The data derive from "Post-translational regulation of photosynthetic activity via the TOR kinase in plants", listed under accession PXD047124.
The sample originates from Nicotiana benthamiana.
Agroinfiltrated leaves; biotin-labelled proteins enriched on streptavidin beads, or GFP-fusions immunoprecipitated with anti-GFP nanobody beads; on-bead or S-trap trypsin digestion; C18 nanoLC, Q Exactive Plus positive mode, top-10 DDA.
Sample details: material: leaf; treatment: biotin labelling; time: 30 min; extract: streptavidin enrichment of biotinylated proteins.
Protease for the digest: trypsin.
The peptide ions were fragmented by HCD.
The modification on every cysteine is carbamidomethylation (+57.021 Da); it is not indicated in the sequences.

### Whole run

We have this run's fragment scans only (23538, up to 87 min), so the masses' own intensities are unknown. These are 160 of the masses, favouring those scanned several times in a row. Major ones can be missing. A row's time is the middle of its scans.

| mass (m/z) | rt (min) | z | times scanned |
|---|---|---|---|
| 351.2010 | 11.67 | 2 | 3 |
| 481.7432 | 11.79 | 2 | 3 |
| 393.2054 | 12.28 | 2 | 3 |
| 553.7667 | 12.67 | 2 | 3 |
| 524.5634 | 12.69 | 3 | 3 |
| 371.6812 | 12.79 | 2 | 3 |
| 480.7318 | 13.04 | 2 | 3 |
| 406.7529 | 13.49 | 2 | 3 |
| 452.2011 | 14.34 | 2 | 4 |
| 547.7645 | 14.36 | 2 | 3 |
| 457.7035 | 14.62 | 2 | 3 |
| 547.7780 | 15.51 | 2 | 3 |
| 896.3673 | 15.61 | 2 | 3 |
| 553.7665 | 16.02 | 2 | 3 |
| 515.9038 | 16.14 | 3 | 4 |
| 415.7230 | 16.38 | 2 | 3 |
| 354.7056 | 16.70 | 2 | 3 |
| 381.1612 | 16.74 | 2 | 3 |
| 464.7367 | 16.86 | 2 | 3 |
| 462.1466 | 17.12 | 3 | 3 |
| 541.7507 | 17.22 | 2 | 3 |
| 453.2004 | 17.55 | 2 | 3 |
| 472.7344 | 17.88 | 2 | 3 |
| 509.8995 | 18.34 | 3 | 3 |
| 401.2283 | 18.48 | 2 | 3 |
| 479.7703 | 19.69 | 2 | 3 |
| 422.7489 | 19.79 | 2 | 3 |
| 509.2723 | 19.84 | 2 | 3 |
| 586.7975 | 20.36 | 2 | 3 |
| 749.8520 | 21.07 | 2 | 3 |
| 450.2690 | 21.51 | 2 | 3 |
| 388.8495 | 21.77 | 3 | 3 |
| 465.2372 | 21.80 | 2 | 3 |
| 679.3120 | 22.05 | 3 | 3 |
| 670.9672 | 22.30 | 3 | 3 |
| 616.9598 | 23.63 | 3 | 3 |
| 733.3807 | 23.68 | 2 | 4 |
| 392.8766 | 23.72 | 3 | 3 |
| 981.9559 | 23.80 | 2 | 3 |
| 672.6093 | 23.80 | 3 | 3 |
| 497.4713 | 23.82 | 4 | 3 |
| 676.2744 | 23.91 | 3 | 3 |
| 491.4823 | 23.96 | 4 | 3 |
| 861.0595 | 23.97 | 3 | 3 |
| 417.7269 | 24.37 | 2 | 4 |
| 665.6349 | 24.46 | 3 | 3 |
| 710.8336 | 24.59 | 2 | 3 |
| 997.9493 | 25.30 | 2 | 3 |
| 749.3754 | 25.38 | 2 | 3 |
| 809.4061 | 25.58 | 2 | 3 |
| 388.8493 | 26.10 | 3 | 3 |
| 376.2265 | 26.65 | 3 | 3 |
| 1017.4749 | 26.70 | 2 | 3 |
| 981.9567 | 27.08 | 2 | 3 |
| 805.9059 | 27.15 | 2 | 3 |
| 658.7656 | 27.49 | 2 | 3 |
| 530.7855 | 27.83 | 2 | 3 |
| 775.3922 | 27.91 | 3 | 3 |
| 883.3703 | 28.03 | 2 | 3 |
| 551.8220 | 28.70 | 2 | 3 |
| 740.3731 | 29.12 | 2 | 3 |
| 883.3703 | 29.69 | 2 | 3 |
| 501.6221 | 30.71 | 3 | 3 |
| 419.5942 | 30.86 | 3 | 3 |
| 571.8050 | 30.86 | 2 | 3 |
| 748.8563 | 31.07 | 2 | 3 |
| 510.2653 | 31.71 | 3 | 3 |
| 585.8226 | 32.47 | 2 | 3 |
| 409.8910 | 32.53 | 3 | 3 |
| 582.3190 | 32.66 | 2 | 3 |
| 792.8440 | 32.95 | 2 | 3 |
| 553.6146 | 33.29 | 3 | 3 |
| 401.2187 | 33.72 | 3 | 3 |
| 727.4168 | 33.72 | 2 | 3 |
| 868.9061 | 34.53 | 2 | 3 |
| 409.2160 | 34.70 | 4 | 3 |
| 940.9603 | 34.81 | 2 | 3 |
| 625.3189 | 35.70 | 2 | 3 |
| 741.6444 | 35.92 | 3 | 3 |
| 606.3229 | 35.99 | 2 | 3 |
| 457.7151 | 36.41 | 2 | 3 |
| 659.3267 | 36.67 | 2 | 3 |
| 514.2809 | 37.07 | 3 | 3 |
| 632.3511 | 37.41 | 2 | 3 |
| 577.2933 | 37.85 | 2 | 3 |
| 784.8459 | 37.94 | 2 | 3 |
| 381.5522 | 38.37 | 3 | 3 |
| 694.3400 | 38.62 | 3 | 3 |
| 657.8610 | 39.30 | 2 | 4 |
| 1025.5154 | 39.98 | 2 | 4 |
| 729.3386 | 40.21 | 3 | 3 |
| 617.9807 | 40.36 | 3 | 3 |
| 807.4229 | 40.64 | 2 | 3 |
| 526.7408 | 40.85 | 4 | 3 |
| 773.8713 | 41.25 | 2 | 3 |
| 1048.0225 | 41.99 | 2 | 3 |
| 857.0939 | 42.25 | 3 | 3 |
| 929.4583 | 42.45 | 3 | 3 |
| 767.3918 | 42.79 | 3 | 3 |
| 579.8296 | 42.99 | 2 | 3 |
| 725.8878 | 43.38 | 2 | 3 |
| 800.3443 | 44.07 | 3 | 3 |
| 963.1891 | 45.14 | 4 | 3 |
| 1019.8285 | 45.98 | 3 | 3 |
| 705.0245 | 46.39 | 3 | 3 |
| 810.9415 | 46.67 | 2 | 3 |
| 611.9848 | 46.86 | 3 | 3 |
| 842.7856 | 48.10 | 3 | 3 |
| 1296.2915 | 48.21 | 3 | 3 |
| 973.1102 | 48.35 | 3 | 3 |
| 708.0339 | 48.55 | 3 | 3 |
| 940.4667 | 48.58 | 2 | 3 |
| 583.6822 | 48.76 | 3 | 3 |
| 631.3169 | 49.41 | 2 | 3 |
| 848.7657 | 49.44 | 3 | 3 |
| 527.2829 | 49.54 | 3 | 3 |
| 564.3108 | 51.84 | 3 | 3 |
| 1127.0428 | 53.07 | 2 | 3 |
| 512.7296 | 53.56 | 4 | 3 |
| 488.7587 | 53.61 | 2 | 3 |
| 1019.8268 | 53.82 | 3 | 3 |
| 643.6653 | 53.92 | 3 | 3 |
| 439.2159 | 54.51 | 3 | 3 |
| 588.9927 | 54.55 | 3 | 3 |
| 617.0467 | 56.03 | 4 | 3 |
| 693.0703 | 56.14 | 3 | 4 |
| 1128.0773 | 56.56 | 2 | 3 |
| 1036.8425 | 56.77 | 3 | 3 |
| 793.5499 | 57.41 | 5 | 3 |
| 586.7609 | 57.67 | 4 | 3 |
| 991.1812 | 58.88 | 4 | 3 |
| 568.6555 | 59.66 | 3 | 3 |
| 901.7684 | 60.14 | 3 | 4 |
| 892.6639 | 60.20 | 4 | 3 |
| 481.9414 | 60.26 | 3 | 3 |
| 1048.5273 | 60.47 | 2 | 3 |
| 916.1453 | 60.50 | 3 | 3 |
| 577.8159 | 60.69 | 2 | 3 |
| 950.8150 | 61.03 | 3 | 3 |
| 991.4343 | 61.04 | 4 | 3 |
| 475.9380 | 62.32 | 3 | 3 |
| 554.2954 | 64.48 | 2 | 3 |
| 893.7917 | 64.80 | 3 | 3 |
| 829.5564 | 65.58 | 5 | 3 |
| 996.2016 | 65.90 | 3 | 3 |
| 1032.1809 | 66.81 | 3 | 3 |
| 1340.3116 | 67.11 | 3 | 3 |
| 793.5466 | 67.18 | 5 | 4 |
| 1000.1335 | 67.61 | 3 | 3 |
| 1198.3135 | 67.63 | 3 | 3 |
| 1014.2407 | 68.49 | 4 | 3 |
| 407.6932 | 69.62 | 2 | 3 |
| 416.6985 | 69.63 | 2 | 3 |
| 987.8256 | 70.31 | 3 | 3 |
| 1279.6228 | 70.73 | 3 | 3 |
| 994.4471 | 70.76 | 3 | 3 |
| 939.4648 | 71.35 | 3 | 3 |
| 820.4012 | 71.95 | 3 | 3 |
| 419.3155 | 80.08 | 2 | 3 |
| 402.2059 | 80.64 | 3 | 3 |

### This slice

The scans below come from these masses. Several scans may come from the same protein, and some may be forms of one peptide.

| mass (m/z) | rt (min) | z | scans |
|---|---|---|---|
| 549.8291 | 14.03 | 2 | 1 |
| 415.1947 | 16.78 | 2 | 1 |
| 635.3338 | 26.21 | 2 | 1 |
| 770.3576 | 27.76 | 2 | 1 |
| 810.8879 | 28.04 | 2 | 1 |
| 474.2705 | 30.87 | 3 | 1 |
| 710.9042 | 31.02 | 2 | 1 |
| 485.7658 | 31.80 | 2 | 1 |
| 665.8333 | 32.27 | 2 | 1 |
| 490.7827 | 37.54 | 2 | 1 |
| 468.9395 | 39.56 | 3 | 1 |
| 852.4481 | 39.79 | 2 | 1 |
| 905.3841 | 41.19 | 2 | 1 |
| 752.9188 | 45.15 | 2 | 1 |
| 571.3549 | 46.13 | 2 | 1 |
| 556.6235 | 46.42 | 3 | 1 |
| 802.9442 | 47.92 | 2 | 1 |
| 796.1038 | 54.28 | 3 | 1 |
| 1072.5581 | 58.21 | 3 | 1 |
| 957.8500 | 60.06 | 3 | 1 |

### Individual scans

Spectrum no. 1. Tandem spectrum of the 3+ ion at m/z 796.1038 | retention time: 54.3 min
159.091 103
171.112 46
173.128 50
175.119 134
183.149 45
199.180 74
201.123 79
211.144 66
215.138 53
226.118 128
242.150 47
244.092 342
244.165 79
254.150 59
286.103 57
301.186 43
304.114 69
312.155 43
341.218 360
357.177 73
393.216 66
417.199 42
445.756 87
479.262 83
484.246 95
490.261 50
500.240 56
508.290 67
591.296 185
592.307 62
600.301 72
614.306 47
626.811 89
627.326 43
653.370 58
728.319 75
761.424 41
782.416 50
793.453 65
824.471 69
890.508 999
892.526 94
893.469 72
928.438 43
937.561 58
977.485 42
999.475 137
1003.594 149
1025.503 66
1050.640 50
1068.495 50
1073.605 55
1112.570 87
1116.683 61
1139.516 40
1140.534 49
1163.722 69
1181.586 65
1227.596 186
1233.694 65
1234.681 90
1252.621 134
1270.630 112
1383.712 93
Interpreted peaks:
mz,ion
175.119,y1 +R
508.290,y4 +GIY
793.453,y7 +TAI
890.508,y8 +P
445.756,y8(2+)
1003.594,y9 +I
1116.683,y10 +I
728.319,b7
928.438,b9 +SL
999.475,b10 +A
500.240,b10(2+)
1112.570,b11 +L
600.301,b12(2+) +S
1270.630,b13 +A
1383.712,b14 +I
1181.586,b12-18
591.296,b12-18(2+)
1252.621,b13-18
626.811,b13-18(2+)
171.112,internal IG
173.128,internal LS-28
183.149,internal IP-28
201.123,internal LS
211.144,internal IP
242.150,internal AIG
Best hit: TSSSDHLSLALSAIIPTAIGIYR (secure, 99%)
From: Translocase of chloroplast 159, chloroplastic-like (LOC107803552, A0A1S4B1W5, Nicotiana tabacum)

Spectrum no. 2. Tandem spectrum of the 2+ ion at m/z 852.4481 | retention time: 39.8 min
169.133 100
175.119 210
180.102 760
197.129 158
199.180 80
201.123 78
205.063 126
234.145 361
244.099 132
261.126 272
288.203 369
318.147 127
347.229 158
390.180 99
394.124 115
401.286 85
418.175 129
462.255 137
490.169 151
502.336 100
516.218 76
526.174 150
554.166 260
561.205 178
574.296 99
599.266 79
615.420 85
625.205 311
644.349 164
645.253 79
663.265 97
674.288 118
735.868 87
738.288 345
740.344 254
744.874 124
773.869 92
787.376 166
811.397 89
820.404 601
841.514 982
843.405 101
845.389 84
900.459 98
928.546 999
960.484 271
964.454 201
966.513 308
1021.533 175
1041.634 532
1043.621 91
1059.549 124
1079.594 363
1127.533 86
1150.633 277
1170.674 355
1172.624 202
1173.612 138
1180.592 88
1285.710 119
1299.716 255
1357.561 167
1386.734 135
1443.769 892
Interpreted peaks:
mz,ion
175.119,y1 +R
288.203,y2 +L
401.286,y3 +I
502.336,y4 +T
615.420,y5 +L
841.514,y7 +PE
928.546,y8 +S
1041.634,y9 +L
1170.674,y10 +E
1299.716,y11 +E
1443.769,y13 +GS
261.126,b2 +LM[+15.9949]
318.147,b3 +G
663.265,b6 +SEE
197.129,b2-64
599.266,b6-64
645.253,b6-18
Best hit: LM[+15.9949]GSEELSPELTILR (secure, 99%)
From: LOW QUALITY PROTEIN: protein transport protein SEC31 homolog B-like (LOC107774522, A0A1S3YC29, Nicotiana tabacum)

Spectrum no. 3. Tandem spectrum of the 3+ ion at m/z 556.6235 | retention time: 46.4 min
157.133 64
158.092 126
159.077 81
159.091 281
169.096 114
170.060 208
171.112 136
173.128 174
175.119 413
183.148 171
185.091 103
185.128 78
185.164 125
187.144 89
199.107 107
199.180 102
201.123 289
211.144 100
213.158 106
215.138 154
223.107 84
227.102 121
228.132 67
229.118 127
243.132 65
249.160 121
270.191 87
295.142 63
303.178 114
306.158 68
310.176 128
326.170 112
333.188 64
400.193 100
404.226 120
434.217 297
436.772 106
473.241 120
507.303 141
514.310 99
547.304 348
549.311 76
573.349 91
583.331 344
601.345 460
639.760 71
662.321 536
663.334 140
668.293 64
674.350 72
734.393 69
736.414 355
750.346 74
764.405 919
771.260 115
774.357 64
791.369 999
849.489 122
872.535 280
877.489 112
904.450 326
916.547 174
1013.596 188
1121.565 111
Interpreted peaks:
mz,ion
175.119,y1 +R
306.158,y2 +M
434.217,y3 +Q
547.304,y4 +I
662.321,y5 +D
791.369,y6 +E
904.450,y7 +L
270.191,b2 +RI
514.310,b4 +PF
601.345,b5 +S
764.405,b6 +Y
877.489,b7 +L
1121.565,b9 +ED
158.092,y1-17
583.331,b5-18
573.349,a5
736.414,a6
183.148,internal IP-28
201.123,internal DI-28
211.144,internal IP
215.138,internal LE-28
229.118,internal DI
243.132,internal LE
Best hit: RIPFSYLEDIQMR (secure, 99%)
From: Vesicle-associated membrane protein 714 isoform X1 (LOC104237012, A0A1U7XR09, Nicotiana sylvestris)

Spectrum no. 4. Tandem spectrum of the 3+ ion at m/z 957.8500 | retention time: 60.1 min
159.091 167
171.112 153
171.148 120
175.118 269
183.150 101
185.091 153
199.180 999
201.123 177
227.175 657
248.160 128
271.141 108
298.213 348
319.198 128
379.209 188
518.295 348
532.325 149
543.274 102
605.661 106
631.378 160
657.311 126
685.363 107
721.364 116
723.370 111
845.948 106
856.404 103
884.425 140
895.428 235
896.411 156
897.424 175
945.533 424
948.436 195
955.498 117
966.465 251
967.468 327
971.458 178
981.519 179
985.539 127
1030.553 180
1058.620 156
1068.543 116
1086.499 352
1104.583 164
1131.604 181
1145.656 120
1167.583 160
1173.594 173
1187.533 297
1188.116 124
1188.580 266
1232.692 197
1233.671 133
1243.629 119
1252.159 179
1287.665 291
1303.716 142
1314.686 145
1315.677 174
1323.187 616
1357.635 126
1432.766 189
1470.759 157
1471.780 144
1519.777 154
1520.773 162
Interpreted peaks:
mz,ion
248.160,y2 +TK
319.198,y3 +A
518.295,y5 +AQ
631.378,y6 +I
945.533,y9 +SNI
1058.620,y10 +I
1145.656,y11 +S
1232.692,y12 +S
1303.716,y13 +A
1432.766,y14 +E
1030.553,y20(2+)
1188.116,y23(2+) +DSL
1252.159,y24(2+) +Q
1287.665,y25(2+) +A
1323.187,y26(2+) +A
227.175,b2 +LI
298.213,b3 +A
1243.629,y24-17(2+)
1314.686,y26-17(2+)
955.498,b19-17(2+)
199.180,a2
201.123,internal SL
271.141,internal AAQ
Best hit: LIAAQDSLVEAAKEEASSISNIIAQATK (secure, 99%)
From: AP complex subunit sigma (LOC107829888, A0A1S4DHJ9, Nicotiana tabacum)

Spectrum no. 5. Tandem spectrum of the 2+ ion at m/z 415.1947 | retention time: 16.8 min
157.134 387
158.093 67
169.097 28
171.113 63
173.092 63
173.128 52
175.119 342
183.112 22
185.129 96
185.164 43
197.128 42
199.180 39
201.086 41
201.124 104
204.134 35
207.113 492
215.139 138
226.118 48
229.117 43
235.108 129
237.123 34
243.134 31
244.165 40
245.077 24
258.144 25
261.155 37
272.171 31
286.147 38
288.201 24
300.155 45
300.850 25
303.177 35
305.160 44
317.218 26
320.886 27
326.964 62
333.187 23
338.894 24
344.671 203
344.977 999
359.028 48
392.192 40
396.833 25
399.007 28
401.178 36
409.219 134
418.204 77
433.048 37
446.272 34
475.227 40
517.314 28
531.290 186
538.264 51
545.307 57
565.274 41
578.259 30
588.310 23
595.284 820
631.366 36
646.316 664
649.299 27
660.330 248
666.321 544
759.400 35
Interpreted peaks:
mz,ion
175.119,y1 +R
409.219,y3 +SF
538.264,y4 +E
595.284,y5 +G
666.321,y6 +A
235.108,b2 +YA
158.093,y1-17
305.160,y2-17
392.192,y3-17
578.259,y5-17
649.299,y6-17
207.113,a2
Best hit: YAGESFR (secure, 99%)
From: phosphopyruvate hydratase (LOC104214137, A0A1U7VAR1, Nicotiana sylvestris)

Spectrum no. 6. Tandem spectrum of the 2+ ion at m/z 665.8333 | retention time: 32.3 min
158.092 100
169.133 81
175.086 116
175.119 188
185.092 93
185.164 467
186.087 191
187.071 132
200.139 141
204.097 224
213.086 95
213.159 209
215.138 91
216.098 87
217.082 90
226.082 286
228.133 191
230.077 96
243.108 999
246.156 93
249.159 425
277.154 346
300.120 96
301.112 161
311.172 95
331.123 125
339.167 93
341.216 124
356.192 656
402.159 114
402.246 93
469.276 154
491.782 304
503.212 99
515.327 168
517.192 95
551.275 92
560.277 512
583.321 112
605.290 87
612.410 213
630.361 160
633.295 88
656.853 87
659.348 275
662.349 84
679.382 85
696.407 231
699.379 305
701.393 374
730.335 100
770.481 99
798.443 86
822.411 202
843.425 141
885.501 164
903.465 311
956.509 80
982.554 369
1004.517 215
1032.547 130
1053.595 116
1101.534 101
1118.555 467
Interpreted peaks: no ion series assigned
Best hit: not identified

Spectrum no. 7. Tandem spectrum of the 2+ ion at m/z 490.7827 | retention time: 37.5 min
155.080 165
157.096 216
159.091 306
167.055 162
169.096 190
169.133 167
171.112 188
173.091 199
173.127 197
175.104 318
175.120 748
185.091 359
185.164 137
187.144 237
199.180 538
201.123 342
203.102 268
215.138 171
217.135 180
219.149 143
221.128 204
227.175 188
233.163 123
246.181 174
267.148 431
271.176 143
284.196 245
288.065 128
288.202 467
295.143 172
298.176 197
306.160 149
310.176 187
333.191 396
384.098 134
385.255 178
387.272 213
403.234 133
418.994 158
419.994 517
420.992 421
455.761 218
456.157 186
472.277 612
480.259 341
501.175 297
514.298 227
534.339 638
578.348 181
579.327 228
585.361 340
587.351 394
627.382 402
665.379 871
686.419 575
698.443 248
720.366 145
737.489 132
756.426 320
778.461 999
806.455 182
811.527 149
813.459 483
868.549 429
Interpreted peaks:
mz,ion
175.120,y1 +R
288.202,y2 +I
387.272,y3 +V
534.339,y4 +F
665.379,y5 +M
333.191,y5(2+)
778.461,y6 +L
203.102,b2 +TT
806.455,b7
271.176,y2-17
185.091,b2-18
298.176,b3-18
Best hit: TTLMFVIR (secure, 99%)
From: Protein ROOT HAIR DEFECTIVE 3 homolog (LOC104220115, A0A1U7W4M5, Nicotiana sylvestris)

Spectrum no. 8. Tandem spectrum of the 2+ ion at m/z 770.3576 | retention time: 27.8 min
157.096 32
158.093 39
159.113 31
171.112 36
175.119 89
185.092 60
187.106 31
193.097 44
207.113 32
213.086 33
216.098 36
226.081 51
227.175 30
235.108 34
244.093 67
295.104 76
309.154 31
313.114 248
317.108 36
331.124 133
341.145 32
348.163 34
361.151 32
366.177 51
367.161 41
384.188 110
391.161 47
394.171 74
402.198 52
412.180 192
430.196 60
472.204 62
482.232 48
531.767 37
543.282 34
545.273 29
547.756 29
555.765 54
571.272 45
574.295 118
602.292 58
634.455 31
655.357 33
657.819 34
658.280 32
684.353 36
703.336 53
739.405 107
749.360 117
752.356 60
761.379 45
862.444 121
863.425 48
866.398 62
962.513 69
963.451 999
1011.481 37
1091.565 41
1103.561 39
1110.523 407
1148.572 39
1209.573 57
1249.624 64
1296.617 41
Interpreted peaks:
mz,ion
175.119,y1 +R
574.295,y6
703.336,y7 +E
866.398,y8 +Y
963.451,y9 +P
482.232,y9(2+)
1110.523,y10 +F
555.765,y10(2+)
1209.573,y11 +V
1296.617,y12 +S
244.093,b2 +EN
331.124,b3 +S
430.196,b4 +V
158.093,y1-17
226.081,b2-18
313.114,b3-18
412.180,b4-18
216.098,a2
402.198,a4
157.096,internal SP-28
159.113,internal SV-28
185.092,internal SP
187.106,internal SV
Best hit: ENSVFPYESPAGSR (secure, 99%)
From: methionine S-methyltransferase (LOC104242875, A0A1U7XZH9, Nicotiana sylvestris)

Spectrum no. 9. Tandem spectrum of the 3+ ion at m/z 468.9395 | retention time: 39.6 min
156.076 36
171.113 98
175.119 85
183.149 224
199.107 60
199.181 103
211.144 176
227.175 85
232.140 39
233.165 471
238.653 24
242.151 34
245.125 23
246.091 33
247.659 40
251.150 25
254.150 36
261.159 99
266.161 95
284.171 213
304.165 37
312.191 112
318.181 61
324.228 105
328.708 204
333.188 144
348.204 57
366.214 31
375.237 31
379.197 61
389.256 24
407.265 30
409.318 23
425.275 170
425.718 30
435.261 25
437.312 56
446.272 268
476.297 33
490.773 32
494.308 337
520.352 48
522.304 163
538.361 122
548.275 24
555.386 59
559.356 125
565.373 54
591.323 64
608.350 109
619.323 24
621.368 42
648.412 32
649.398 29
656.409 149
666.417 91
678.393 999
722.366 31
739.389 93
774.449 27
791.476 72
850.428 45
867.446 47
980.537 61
Interpreted peaks:
mz,ion
284.171,y2 +HK
494.308,y4 +PI
247.659,y4(2+)
608.350,y5 +N
739.389,y6 +M
867.446,y7 +Q
980.537,y8 +L
490.773,y8(2+)
199.107,b2 +TP
312.191,b3 +L
425.275,b4 +L
538.361,b5 +L
666.417,b6 +Q
266.161,y2-18
476.297,y4-18
591.323,y5-17
722.366,y6-17
850.428,y7-17
425.718,y7-17(2+)
407.265,b4-18
520.352,b5-18
648.412,b6-18
649.398,b6-17
171.113,a2
324.228,internal PLL
348.204,internal PIH
437.312,internal PLLL
565.373,internal PLLLQ
Best hit: TPLLLQMNPIHK (secure, 99%)
From: glutathione transferase (LOC104227477, A0A1U7WL63, Nicotiana sylvestris)
Further peaks fit a co-eluting peptide: FIGVFLSR (2+), giving y1 175.119, b2 261.159, b3 318.181, y3 375.237, y4 522.304, y5 621.368, y6 678.393, y7 791.476

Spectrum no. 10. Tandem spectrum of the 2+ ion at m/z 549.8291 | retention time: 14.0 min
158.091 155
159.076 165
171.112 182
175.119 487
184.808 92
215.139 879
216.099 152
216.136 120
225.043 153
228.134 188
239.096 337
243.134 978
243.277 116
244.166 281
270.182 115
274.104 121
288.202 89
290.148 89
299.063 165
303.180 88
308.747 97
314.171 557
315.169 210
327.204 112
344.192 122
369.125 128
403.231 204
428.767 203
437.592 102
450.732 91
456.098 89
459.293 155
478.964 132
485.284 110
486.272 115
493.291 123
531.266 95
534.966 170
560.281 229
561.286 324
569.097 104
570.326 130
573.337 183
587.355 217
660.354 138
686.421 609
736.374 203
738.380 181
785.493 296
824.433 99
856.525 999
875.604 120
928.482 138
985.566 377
Interpreted peaks:
mz,ion
244.166,y2 +PK
459.293,y4 +SK
587.355,y5 +Q
686.421,y6 +V
785.493,y7 +V
856.525,y8 +A
428.767,y8(2+)
985.566,y9 +E
493.291,y9(2+)
243.134,b2 +IE
314.171,b3 +A
570.326,y5-17
215.139,a2
171.112,internal AV
216.099,internal QS
216.136,internal SK
228.134,internal VQ
270.182,internal AVV
315.169,internal VQS
327.204,internal VVQ
344.192,internal QSK
Best hit: IEAVVQSKPK (secure, 99%)
From: Probable voltage-gated potassium channel subunit beta (LOC104244223, A0A1U7Y7I4, Nicotiana sylvestris)

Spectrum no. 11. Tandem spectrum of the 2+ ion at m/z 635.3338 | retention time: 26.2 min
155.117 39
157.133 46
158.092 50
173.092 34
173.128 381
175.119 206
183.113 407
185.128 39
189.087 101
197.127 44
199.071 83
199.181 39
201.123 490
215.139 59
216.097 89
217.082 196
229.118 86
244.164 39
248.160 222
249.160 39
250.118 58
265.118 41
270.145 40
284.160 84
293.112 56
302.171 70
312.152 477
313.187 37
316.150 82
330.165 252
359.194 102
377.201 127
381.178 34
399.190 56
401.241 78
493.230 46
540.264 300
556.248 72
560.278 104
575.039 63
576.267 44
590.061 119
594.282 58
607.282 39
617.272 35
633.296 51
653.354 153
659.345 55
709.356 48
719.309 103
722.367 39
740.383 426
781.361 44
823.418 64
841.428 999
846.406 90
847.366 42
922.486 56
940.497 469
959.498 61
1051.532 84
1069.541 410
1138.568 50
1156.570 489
Interpreted peaks:
mz,ion
248.160,y2 +TK
377.201,y3 +E
540.264,y4 +Y
653.354,y5 +L
740.383,y6 +S
841.428,y7 +T
940.497,y8 +V
1069.541,y9 +E
1156.570,y10 +S
201.123,b2 +LS
330.165,b3 +E
359.194,y3-18
722.367,y6-18
823.418,y7-18
922.486,y8-18
1051.532,y9-18
1138.568,y10-18
183.113,b2-18
312.152,b3-18
173.128,a2
302.171,a3
189.087,internal TS
199.071,internal SE-18
217.082,internal SE
229.118,internal EV
265.118,internal YE-28
293.112,internal YE
316.150,internal SEV
401.241,internal VTSL
493.230,internal SLYE
Best hit: LSEVTSLYETK (secure, 99%)
From: Protein ROOT HAIR DEFECTIVE 3 homolog (LOC104220115, A0A1U7W4M5, Nicotiana sylvestris)

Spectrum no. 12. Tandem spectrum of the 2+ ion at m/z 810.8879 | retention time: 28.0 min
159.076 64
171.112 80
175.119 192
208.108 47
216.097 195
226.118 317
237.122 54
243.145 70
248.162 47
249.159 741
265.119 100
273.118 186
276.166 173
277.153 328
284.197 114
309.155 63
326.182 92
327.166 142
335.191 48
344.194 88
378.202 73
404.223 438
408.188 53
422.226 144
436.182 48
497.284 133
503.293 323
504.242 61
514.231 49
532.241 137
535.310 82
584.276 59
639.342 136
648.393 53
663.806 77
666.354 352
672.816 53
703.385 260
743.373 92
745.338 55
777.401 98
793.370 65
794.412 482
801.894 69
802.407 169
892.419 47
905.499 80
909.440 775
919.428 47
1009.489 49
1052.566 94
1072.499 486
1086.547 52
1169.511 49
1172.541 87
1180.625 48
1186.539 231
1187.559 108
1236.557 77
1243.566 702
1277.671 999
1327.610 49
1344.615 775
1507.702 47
Interpreted peaks:
mz,ion
175.119,y1 +R
276.166,y2 +T
404.223,y3 +Q
503.293,y4 +V
666.354,y5 +Y
794.412,y6 +Q
909.440,y7 +D
1072.499,y8 +Y
1186.539,y9 +N
1243.566,y10 +G
1344.615,y11 +T
672.816,y11(2+)
277.153,b2 +LY
378.202,b3 +T
892.419,y7-17
1169.511,y9-17
663.806,y11-18(2+)
745.338,y12-18(2+)
532.241,b5-17
249.159,a2
159.076,internal TG
237.122,internal YT-28
265.119,internal YT
273.118,internal TGN
436.182,internal YTGN
Best hit: LYTGNYDQYVQTR (secure, 99%)
From: ABC transporter F family member 1 (LOC104236710, A0A1U7XA78, Nicotiana sylvestris)
Further peaks fit a co-eluting peptide: TNKPQFQEIISSTK (2+), giving b2 216.097, y3 335.191, b3 344.194, y4 422.226, y5 535.310, y6 648.393, y9 1052.566, y10 1180.625, y11 1277.671

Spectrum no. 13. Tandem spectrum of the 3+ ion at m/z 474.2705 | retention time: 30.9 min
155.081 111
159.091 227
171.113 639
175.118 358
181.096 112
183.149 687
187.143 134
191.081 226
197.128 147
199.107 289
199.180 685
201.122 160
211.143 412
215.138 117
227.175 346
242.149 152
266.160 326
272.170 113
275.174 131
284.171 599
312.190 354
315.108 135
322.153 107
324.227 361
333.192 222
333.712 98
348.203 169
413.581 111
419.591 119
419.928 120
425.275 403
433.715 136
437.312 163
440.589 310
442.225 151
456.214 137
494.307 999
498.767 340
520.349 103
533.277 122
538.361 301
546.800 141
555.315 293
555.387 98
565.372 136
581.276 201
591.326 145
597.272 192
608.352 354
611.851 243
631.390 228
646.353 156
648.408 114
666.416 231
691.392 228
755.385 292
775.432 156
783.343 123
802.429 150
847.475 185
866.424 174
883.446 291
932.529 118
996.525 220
Relative to scan 9, this peptide measures about 15.99 Da heavier. Shared peaks include scan 9's b2, b3, b4, b5, b6, y2, y4 and y5. Moved by the same mass, divided by the ion's charge: scan 9's y6 to 755.385, y7 to 883.446, y8 to 996.525, y8(2+) to 498.767.
Interpreted peaks:
mz,ion
284.171,y2 +HK
494.307,y4 +PI
608.352,y5 +N
755.385,y6 +M[+15.9949]
883.446,y7 +Q
442.225,y7(2+)
996.525,y8 +L
498.767,y8(2+)
555.315,y9(2+) +L
611.851,y10(2+) +L
440.589,y11(3+) +P
199.107,b2 +TP
312.190,b3 +L
425.275,b4 +L
538.361,b5 +L
666.416,b6 +Q
266.160,y2-18
591.326,y5-17
691.392,y6-64
866.424,y7-17
433.715,y7-17(2+)
932.529,y8-64
546.800,y9-17(2+)
181.096,b2-18
520.349,b5-18
648.408,b6-18
171.113,a2
183.149,internal PL-28
199.180,internal LL-28
211.143,internal PL
227.175,internal LL
242.149,internal LQ
324.227,internal PLL
348.203,internal PIH
437.312,internal PLLL
565.372,internal PLLLQ
Best hit: TPLLLQM[+15.9949]NPIHK (secure, 99%)
From: glutathione transferase (LOC104227477, A0A1U7WL63, Nicotiana sylvestris)

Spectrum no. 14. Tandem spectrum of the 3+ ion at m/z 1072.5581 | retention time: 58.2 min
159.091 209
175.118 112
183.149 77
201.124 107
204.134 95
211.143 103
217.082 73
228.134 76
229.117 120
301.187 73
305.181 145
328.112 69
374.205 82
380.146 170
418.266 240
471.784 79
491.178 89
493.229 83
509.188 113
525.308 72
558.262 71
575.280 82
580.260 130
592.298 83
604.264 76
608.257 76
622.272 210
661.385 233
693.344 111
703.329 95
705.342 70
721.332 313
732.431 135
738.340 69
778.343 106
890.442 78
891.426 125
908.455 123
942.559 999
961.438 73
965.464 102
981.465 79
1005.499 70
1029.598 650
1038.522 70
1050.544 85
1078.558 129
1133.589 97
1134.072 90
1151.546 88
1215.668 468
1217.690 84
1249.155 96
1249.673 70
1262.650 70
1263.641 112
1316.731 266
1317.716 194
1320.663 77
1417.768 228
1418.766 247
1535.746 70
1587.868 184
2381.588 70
Interpreted peaks:
mz,ion
204.134,y2 +GK
305.181,y3 +T
418.266,y4 +L
661.385,y7 +SGV
732.431,y8 +A
942.559,y10 +PL
471.784,y10(2+)
1029.598,y11 +S
1215.668,y12 +W
1316.731,y13 +T
1417.768,y14 +T
1587.868,y16 +GL
229.117,b2 +VE
608.257,b5 +SEY
721.332,b6 +L
1134.072,y22-18(2+)
703.329,b6-18
201.124,a2
580.260,a5
693.344,a6
183.149,internal LP-28
211.143,internal LP
217.082,internal ES
228.134,internal GIG
374.205,internal YLP
380.146,internal SEY
493.229,internal SEYL
509.188,internal ESEY
575.280,internal PLYSN
738.340,internal PLYSNY
159.091,imm W
1418.766,y14 M+1
Best hit: VESEYLPLYSNYGIGLTTWSPLASGVLTGK (probable, 90%)
From: Probable voltage-gated potassium channel subunit beta (LOC104244223, A0A1U7Y7I4, Nicotiana sylvestris)

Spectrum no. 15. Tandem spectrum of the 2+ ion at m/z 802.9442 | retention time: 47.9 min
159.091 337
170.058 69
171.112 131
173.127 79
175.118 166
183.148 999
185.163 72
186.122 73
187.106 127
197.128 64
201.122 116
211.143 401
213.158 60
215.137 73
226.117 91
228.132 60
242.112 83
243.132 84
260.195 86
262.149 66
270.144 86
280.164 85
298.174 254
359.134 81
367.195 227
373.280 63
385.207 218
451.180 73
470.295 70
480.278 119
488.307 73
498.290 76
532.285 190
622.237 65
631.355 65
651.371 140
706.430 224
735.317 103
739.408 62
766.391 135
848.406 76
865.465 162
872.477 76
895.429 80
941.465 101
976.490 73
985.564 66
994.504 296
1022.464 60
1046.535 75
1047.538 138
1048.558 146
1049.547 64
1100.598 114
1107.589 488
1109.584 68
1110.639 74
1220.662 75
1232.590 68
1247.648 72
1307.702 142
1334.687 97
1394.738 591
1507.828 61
Interpreted peaks:
mz,ion
260.195,y2 +IK
373.280,y3 +I
488.307,y4 +D
651.371,y5 +Y
766.391,y6 +D
865.465,y7 +V
994.504,y8 +E
1107.589,y9 +L
1220.662,y10 +I
1307.702,y11 +S
1394.738,y12 +S
1507.828,y13 +I
211.143,b2 +PI
298.174,b3 +S
385.207,b4 +S
498.290,b5 +I
1232.590,b11
470.295,y4-18
976.490,y8-18
280.164,b3-18
367.195,b4-18
480.278,b5-18
183.148,a2
173.127,internal IS-28
201.122,internal IS
215.137,internal LE-28
243.132,internal LE
Best hit: PISSILEVDYDIIK (secure, 99%)
From: Secoisolariciresinol dehydrogenase-like (LOC104226414, A0A1U7WHG8, Nicotiana sylvestris)

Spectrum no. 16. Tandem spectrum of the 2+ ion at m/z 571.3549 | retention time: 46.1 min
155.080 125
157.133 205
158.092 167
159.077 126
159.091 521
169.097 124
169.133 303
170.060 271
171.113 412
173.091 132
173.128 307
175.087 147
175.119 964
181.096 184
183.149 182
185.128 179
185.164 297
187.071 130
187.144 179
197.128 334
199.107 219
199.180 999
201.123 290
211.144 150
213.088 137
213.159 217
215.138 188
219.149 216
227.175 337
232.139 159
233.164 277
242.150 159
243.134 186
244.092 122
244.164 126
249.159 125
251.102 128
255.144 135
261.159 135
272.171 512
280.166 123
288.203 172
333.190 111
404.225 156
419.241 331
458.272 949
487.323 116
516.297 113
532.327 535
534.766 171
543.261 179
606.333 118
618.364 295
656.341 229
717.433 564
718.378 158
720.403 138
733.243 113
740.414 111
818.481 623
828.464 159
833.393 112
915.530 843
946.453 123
Interpreted peaks:
mz,ion
487.323,y4
618.364,y5 +M
717.433,y6 +V
818.481,y7 +T
915.530,y8 +P
458.272,y8(2+)
227.175,b2 +LL
199.180,a2
543.261,internal PTVMN
656.341,internal PTVMNL
Best hit: LLPTVMNLLK (secure, 99%)
From: Protein ROOT HAIR DEFECTIVE 3 homolog (LOC104220115, A0A1U7W4M5, Nicotiana sylvestris)

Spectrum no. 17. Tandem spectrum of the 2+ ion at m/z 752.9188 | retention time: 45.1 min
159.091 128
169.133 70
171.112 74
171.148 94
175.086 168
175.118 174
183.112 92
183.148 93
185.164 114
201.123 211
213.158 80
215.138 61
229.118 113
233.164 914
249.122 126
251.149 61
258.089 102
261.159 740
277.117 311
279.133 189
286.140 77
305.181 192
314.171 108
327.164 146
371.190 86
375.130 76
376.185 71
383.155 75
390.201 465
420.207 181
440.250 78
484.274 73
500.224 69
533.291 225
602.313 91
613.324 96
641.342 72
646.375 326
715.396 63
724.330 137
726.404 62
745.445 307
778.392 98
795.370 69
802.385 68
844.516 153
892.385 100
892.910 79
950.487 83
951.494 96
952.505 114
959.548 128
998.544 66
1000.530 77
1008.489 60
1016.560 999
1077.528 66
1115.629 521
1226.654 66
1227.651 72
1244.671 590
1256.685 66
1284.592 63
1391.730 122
Interpreted peaks:
mz,ion
305.181,y3 +GTK
420.207,y4 +D
533.291,y5 +L
646.375,y6 +L
745.445,y7 +V
844.516,y8 +V
1016.560,y10 +GD
1115.629,y11 +V
1244.671,y12 +E
1391.730,y13 +F
261.159,b2 +IF
390.201,b3 +E
998.544,y10-18
1226.654,y12-18
1227.651,y12-17
233.164,a2
185.164,internal VL-28
201.123,internal EV-28
213.158,internal VL
229.118,internal EV
249.122,internal FE-28
277.117,internal FE
286.140,internal EVG
314.171,internal DVV
371.190,internal VGDV
376.185,internal FEV
Best hit: IFEVGDVVLLDGTK (secure, 99%)
From: phenylalanine--tRNA ligase (LOC104230973, A0A1U7X5N2, Nicotiana sylvestris)

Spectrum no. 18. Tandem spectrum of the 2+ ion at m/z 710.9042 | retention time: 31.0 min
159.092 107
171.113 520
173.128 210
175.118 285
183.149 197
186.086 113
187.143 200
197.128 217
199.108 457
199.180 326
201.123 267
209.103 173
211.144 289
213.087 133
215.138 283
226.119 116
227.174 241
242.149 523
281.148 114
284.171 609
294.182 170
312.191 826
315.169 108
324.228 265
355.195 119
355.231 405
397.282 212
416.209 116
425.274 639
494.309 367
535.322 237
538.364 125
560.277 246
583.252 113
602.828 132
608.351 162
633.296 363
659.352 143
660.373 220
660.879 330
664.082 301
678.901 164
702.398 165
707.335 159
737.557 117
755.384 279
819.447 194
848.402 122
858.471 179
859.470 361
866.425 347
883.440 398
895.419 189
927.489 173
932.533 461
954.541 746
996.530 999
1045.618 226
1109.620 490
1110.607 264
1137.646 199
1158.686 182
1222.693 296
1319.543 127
Same neutral mass as scan 13, in a different charge state and at about the same time. The peaks in common include scan 13's b4, b5, y2, y4, y5, y6, y7 and y8.
Interpreted peaks:
mz,ion
284.171,y2 +HK
494.309,y4 +PI
608.351,y5 +N
755.384,y6 +M[+15.9949]
883.440,y7 +Q
996.530,y8 +L
1109.620,y9 +L
1222.693,y10 +L
660.373,y11(2+) +P
199.108,b2 +TP
312.191,b3 +L
425.274,b4 +L
538.364,b5 +L
927.489,b8 +QM[+15.9949]N
1137.646,b10 +PI
819.447,y7-64
866.425,y7-17
932.533,y8-64
1045.618,y9-64
294.182,b3-18
171.113,a2
397.282,a4
678.901,precursor-64(2+)
702.398,precursor-17(2+)
183.149,internal PL-28
199.180,internal LL-28
211.144,internal PL
227.174,internal LL
242.149,internal LQ
324.228,internal PLL
355.231,internal LLQ
660.879,y11(2+) M+1
Best hit: TPLLLQM[+15.9949]NPIHK (secure, 99%)
From: glutathione transferase (LOC104227477, A0A1U7WL63, Nicotiana sylvestris)

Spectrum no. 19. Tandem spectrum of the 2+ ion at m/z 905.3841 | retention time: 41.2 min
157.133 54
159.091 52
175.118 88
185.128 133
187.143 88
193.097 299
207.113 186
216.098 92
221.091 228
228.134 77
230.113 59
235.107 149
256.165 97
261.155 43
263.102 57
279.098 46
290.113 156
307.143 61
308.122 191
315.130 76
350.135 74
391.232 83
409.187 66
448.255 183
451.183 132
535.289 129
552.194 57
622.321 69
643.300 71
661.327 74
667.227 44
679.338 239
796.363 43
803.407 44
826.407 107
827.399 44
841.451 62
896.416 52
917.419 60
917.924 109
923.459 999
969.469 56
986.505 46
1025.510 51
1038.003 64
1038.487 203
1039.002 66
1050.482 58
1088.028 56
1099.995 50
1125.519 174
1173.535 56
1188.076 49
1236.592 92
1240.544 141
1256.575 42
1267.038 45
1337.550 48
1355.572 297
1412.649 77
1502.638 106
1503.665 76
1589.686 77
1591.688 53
Interpreted peaks:
mz,ion
391.232,y3 +PFK
448.255,y4 +G
535.289,y5 +S
622.321,y6 +S
679.338,y7 +G
826.407,y8 +F
923.459,y9 +P
1038.487,y10 +D
1125.519,y11 +S
1240.544,y12 +D
1355.572,y13 +D
1502.638,y14 +F
221.091,b2 +GY
308.122,b3 +S
661.327,y7-18
1337.550,y13-18
290.113,b3-18
193.097,a2
207.113,internal SF-28
235.107,internal SF
263.102,internal FD
350.135,internal SFD
Best hit: GYSFDDSDPFGSSGPFK (secure, 99%)
From: Epidermal growth factor receptor substrate 15-like 1 (LOC104247590, A0A1U7YCY5, Nicotiana sylvestris)

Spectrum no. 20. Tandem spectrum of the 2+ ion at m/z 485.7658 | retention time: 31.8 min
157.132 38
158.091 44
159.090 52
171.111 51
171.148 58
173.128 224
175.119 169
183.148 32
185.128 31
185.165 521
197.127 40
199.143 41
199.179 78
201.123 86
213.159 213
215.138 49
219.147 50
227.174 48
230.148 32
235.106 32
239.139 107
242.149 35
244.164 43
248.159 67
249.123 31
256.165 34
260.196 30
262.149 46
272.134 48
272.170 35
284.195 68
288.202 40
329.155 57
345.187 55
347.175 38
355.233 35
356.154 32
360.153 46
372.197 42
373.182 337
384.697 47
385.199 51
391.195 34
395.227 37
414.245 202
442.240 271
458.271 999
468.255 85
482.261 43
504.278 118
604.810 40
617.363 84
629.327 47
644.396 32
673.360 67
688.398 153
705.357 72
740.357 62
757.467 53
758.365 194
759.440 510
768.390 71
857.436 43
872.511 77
Interpreted peaks:
mz,ion
248.159,y2 +TK
395.227,y3 +F
482.261,y4 +S
629.327,y5 +F
758.365,y6 +E
857.436,y7 +V
213.159,b2 +LV
230.148,y2-18
740.357,y6-18
705.357,b6-18
185.165,a2
Best hit: LVEFSFTK (secure, 99%)
From: Zinc finger BED domain-containing protein DAYSLEEPER-like (LOC104213756, A0A1U7V019, Nicotiana sylvestris)
Further peaks fit a co-eluting peptide: VLAALLESR (2+), giving y1 175.119, y2 262.149, b3 284.195, b4 355.233, y3 391.195, y4 504.278, y5 617.363, y6 688.398, y8 872.511

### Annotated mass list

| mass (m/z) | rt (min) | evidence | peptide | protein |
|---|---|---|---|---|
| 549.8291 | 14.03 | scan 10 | IEAVVQSKPK | Probable voltage-gated potassium channel subunit beta (A0A1U7Y7I4) |
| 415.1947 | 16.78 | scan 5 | YAGESFR | phosphopyruvate hydratase (A0A1U7VAR1) |
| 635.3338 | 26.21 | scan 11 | LSEVTSLYETK | Protein ROOT HAIR DEFECTIVE 3 homolog (A0A1U7W4M5) |
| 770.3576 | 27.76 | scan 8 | ENSVFPYESPAGSR | methionine S-methyltransferase (A0A1U7XZH9) |
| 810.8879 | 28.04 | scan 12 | LYTGNYDQYVQTR | ABC transporter F family member 1 (A0A1U7XA78) |
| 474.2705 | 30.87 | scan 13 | TPLLLQM[+15.9949]NPIHK | glutathione transferase (A0A1U7WL63) |
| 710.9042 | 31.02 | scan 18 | TPLLLQM[+15.9949]NPIHK | glutathione transferase (A0A1U7WL63) |
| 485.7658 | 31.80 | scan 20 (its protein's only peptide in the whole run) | LVEFSFTK | Zinc finger BED domain-containing protein DAYSLEEPER-like (A0A1U7V019) (rests on one peptide) |
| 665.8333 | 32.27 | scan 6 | not assigned | - |
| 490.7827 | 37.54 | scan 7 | TTLMFVIR | Protein ROOT HAIR DEFECTIVE 3 homolog (A0A1U7W4M5) |
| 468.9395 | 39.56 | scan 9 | TPLLLQMNPIHK | glutathione transferase (A0A1U7WL63) |
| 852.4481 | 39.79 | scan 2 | LM[+15.9949]GSEELSPELTILR | LOW QUALITY PROTEIN: protein transport protein SEC31 homolog B-like (A0A1S3YC29) |
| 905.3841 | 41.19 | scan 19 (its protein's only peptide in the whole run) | GYSFDDSDPFGSSGPFK | Epidermal growth factor receptor substrate 15-like 1 (A0A1U7YCY5) (rests on one peptide) |
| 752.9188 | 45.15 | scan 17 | IFEVGDVVLLDGTK | phenylalanine--tRNA ligase (A0A1U7X5N2) |
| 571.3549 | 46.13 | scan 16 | LLPTVMNLLK | Protein ROOT HAIR DEFECTIVE 3 homolog (A0A1U7W4M5) |
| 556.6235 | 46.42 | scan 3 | RIPFSYLEDIQMR | Vesicle-associated membrane protein 714 isoform X1 (A0A1U7XR09) |
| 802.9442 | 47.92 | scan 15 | PISSILEVDYDIIK | Secoisolariciresinol dehydrogenase-like (A0A1U7WHG8) |
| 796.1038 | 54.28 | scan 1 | TSSSDHLSLALSAIIPTAIGIYR | Translocase of chloroplast 159, chloroplastic-like (A0A1S4B1W5) |
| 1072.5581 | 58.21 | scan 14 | VESEYLPLYSNYGIGLTTWSPLASGVLTGK | Probable voltage-gated potassium channel subunit beta (A0A1U7Y7I4) |
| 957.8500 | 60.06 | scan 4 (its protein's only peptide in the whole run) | LIAAQDSLVEAAKEEASSISNIIAQATK | AP complex subunit sigma (A0A1S4DHJ9) (rests on one peptide) |

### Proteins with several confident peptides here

- Scans 7, 11 and 16: 3 peptides of Protein ROOT HAIR DEFECTIVE 3 homolog (LOC104220115, A0A1U7W4M5, Nicotiana sylvestris). These scans cover residues 166-173, 455-465 and 747-756 of its 819 residues.
- Scans 10 and 14: 2 peptides of Probable voltage-gated potassium channel subunit beta (LOC104244223, A0A1U7Y7I4, Nicotiana sylvestris). These scans cover residues 191-220 and 315-324 of its 330 residues.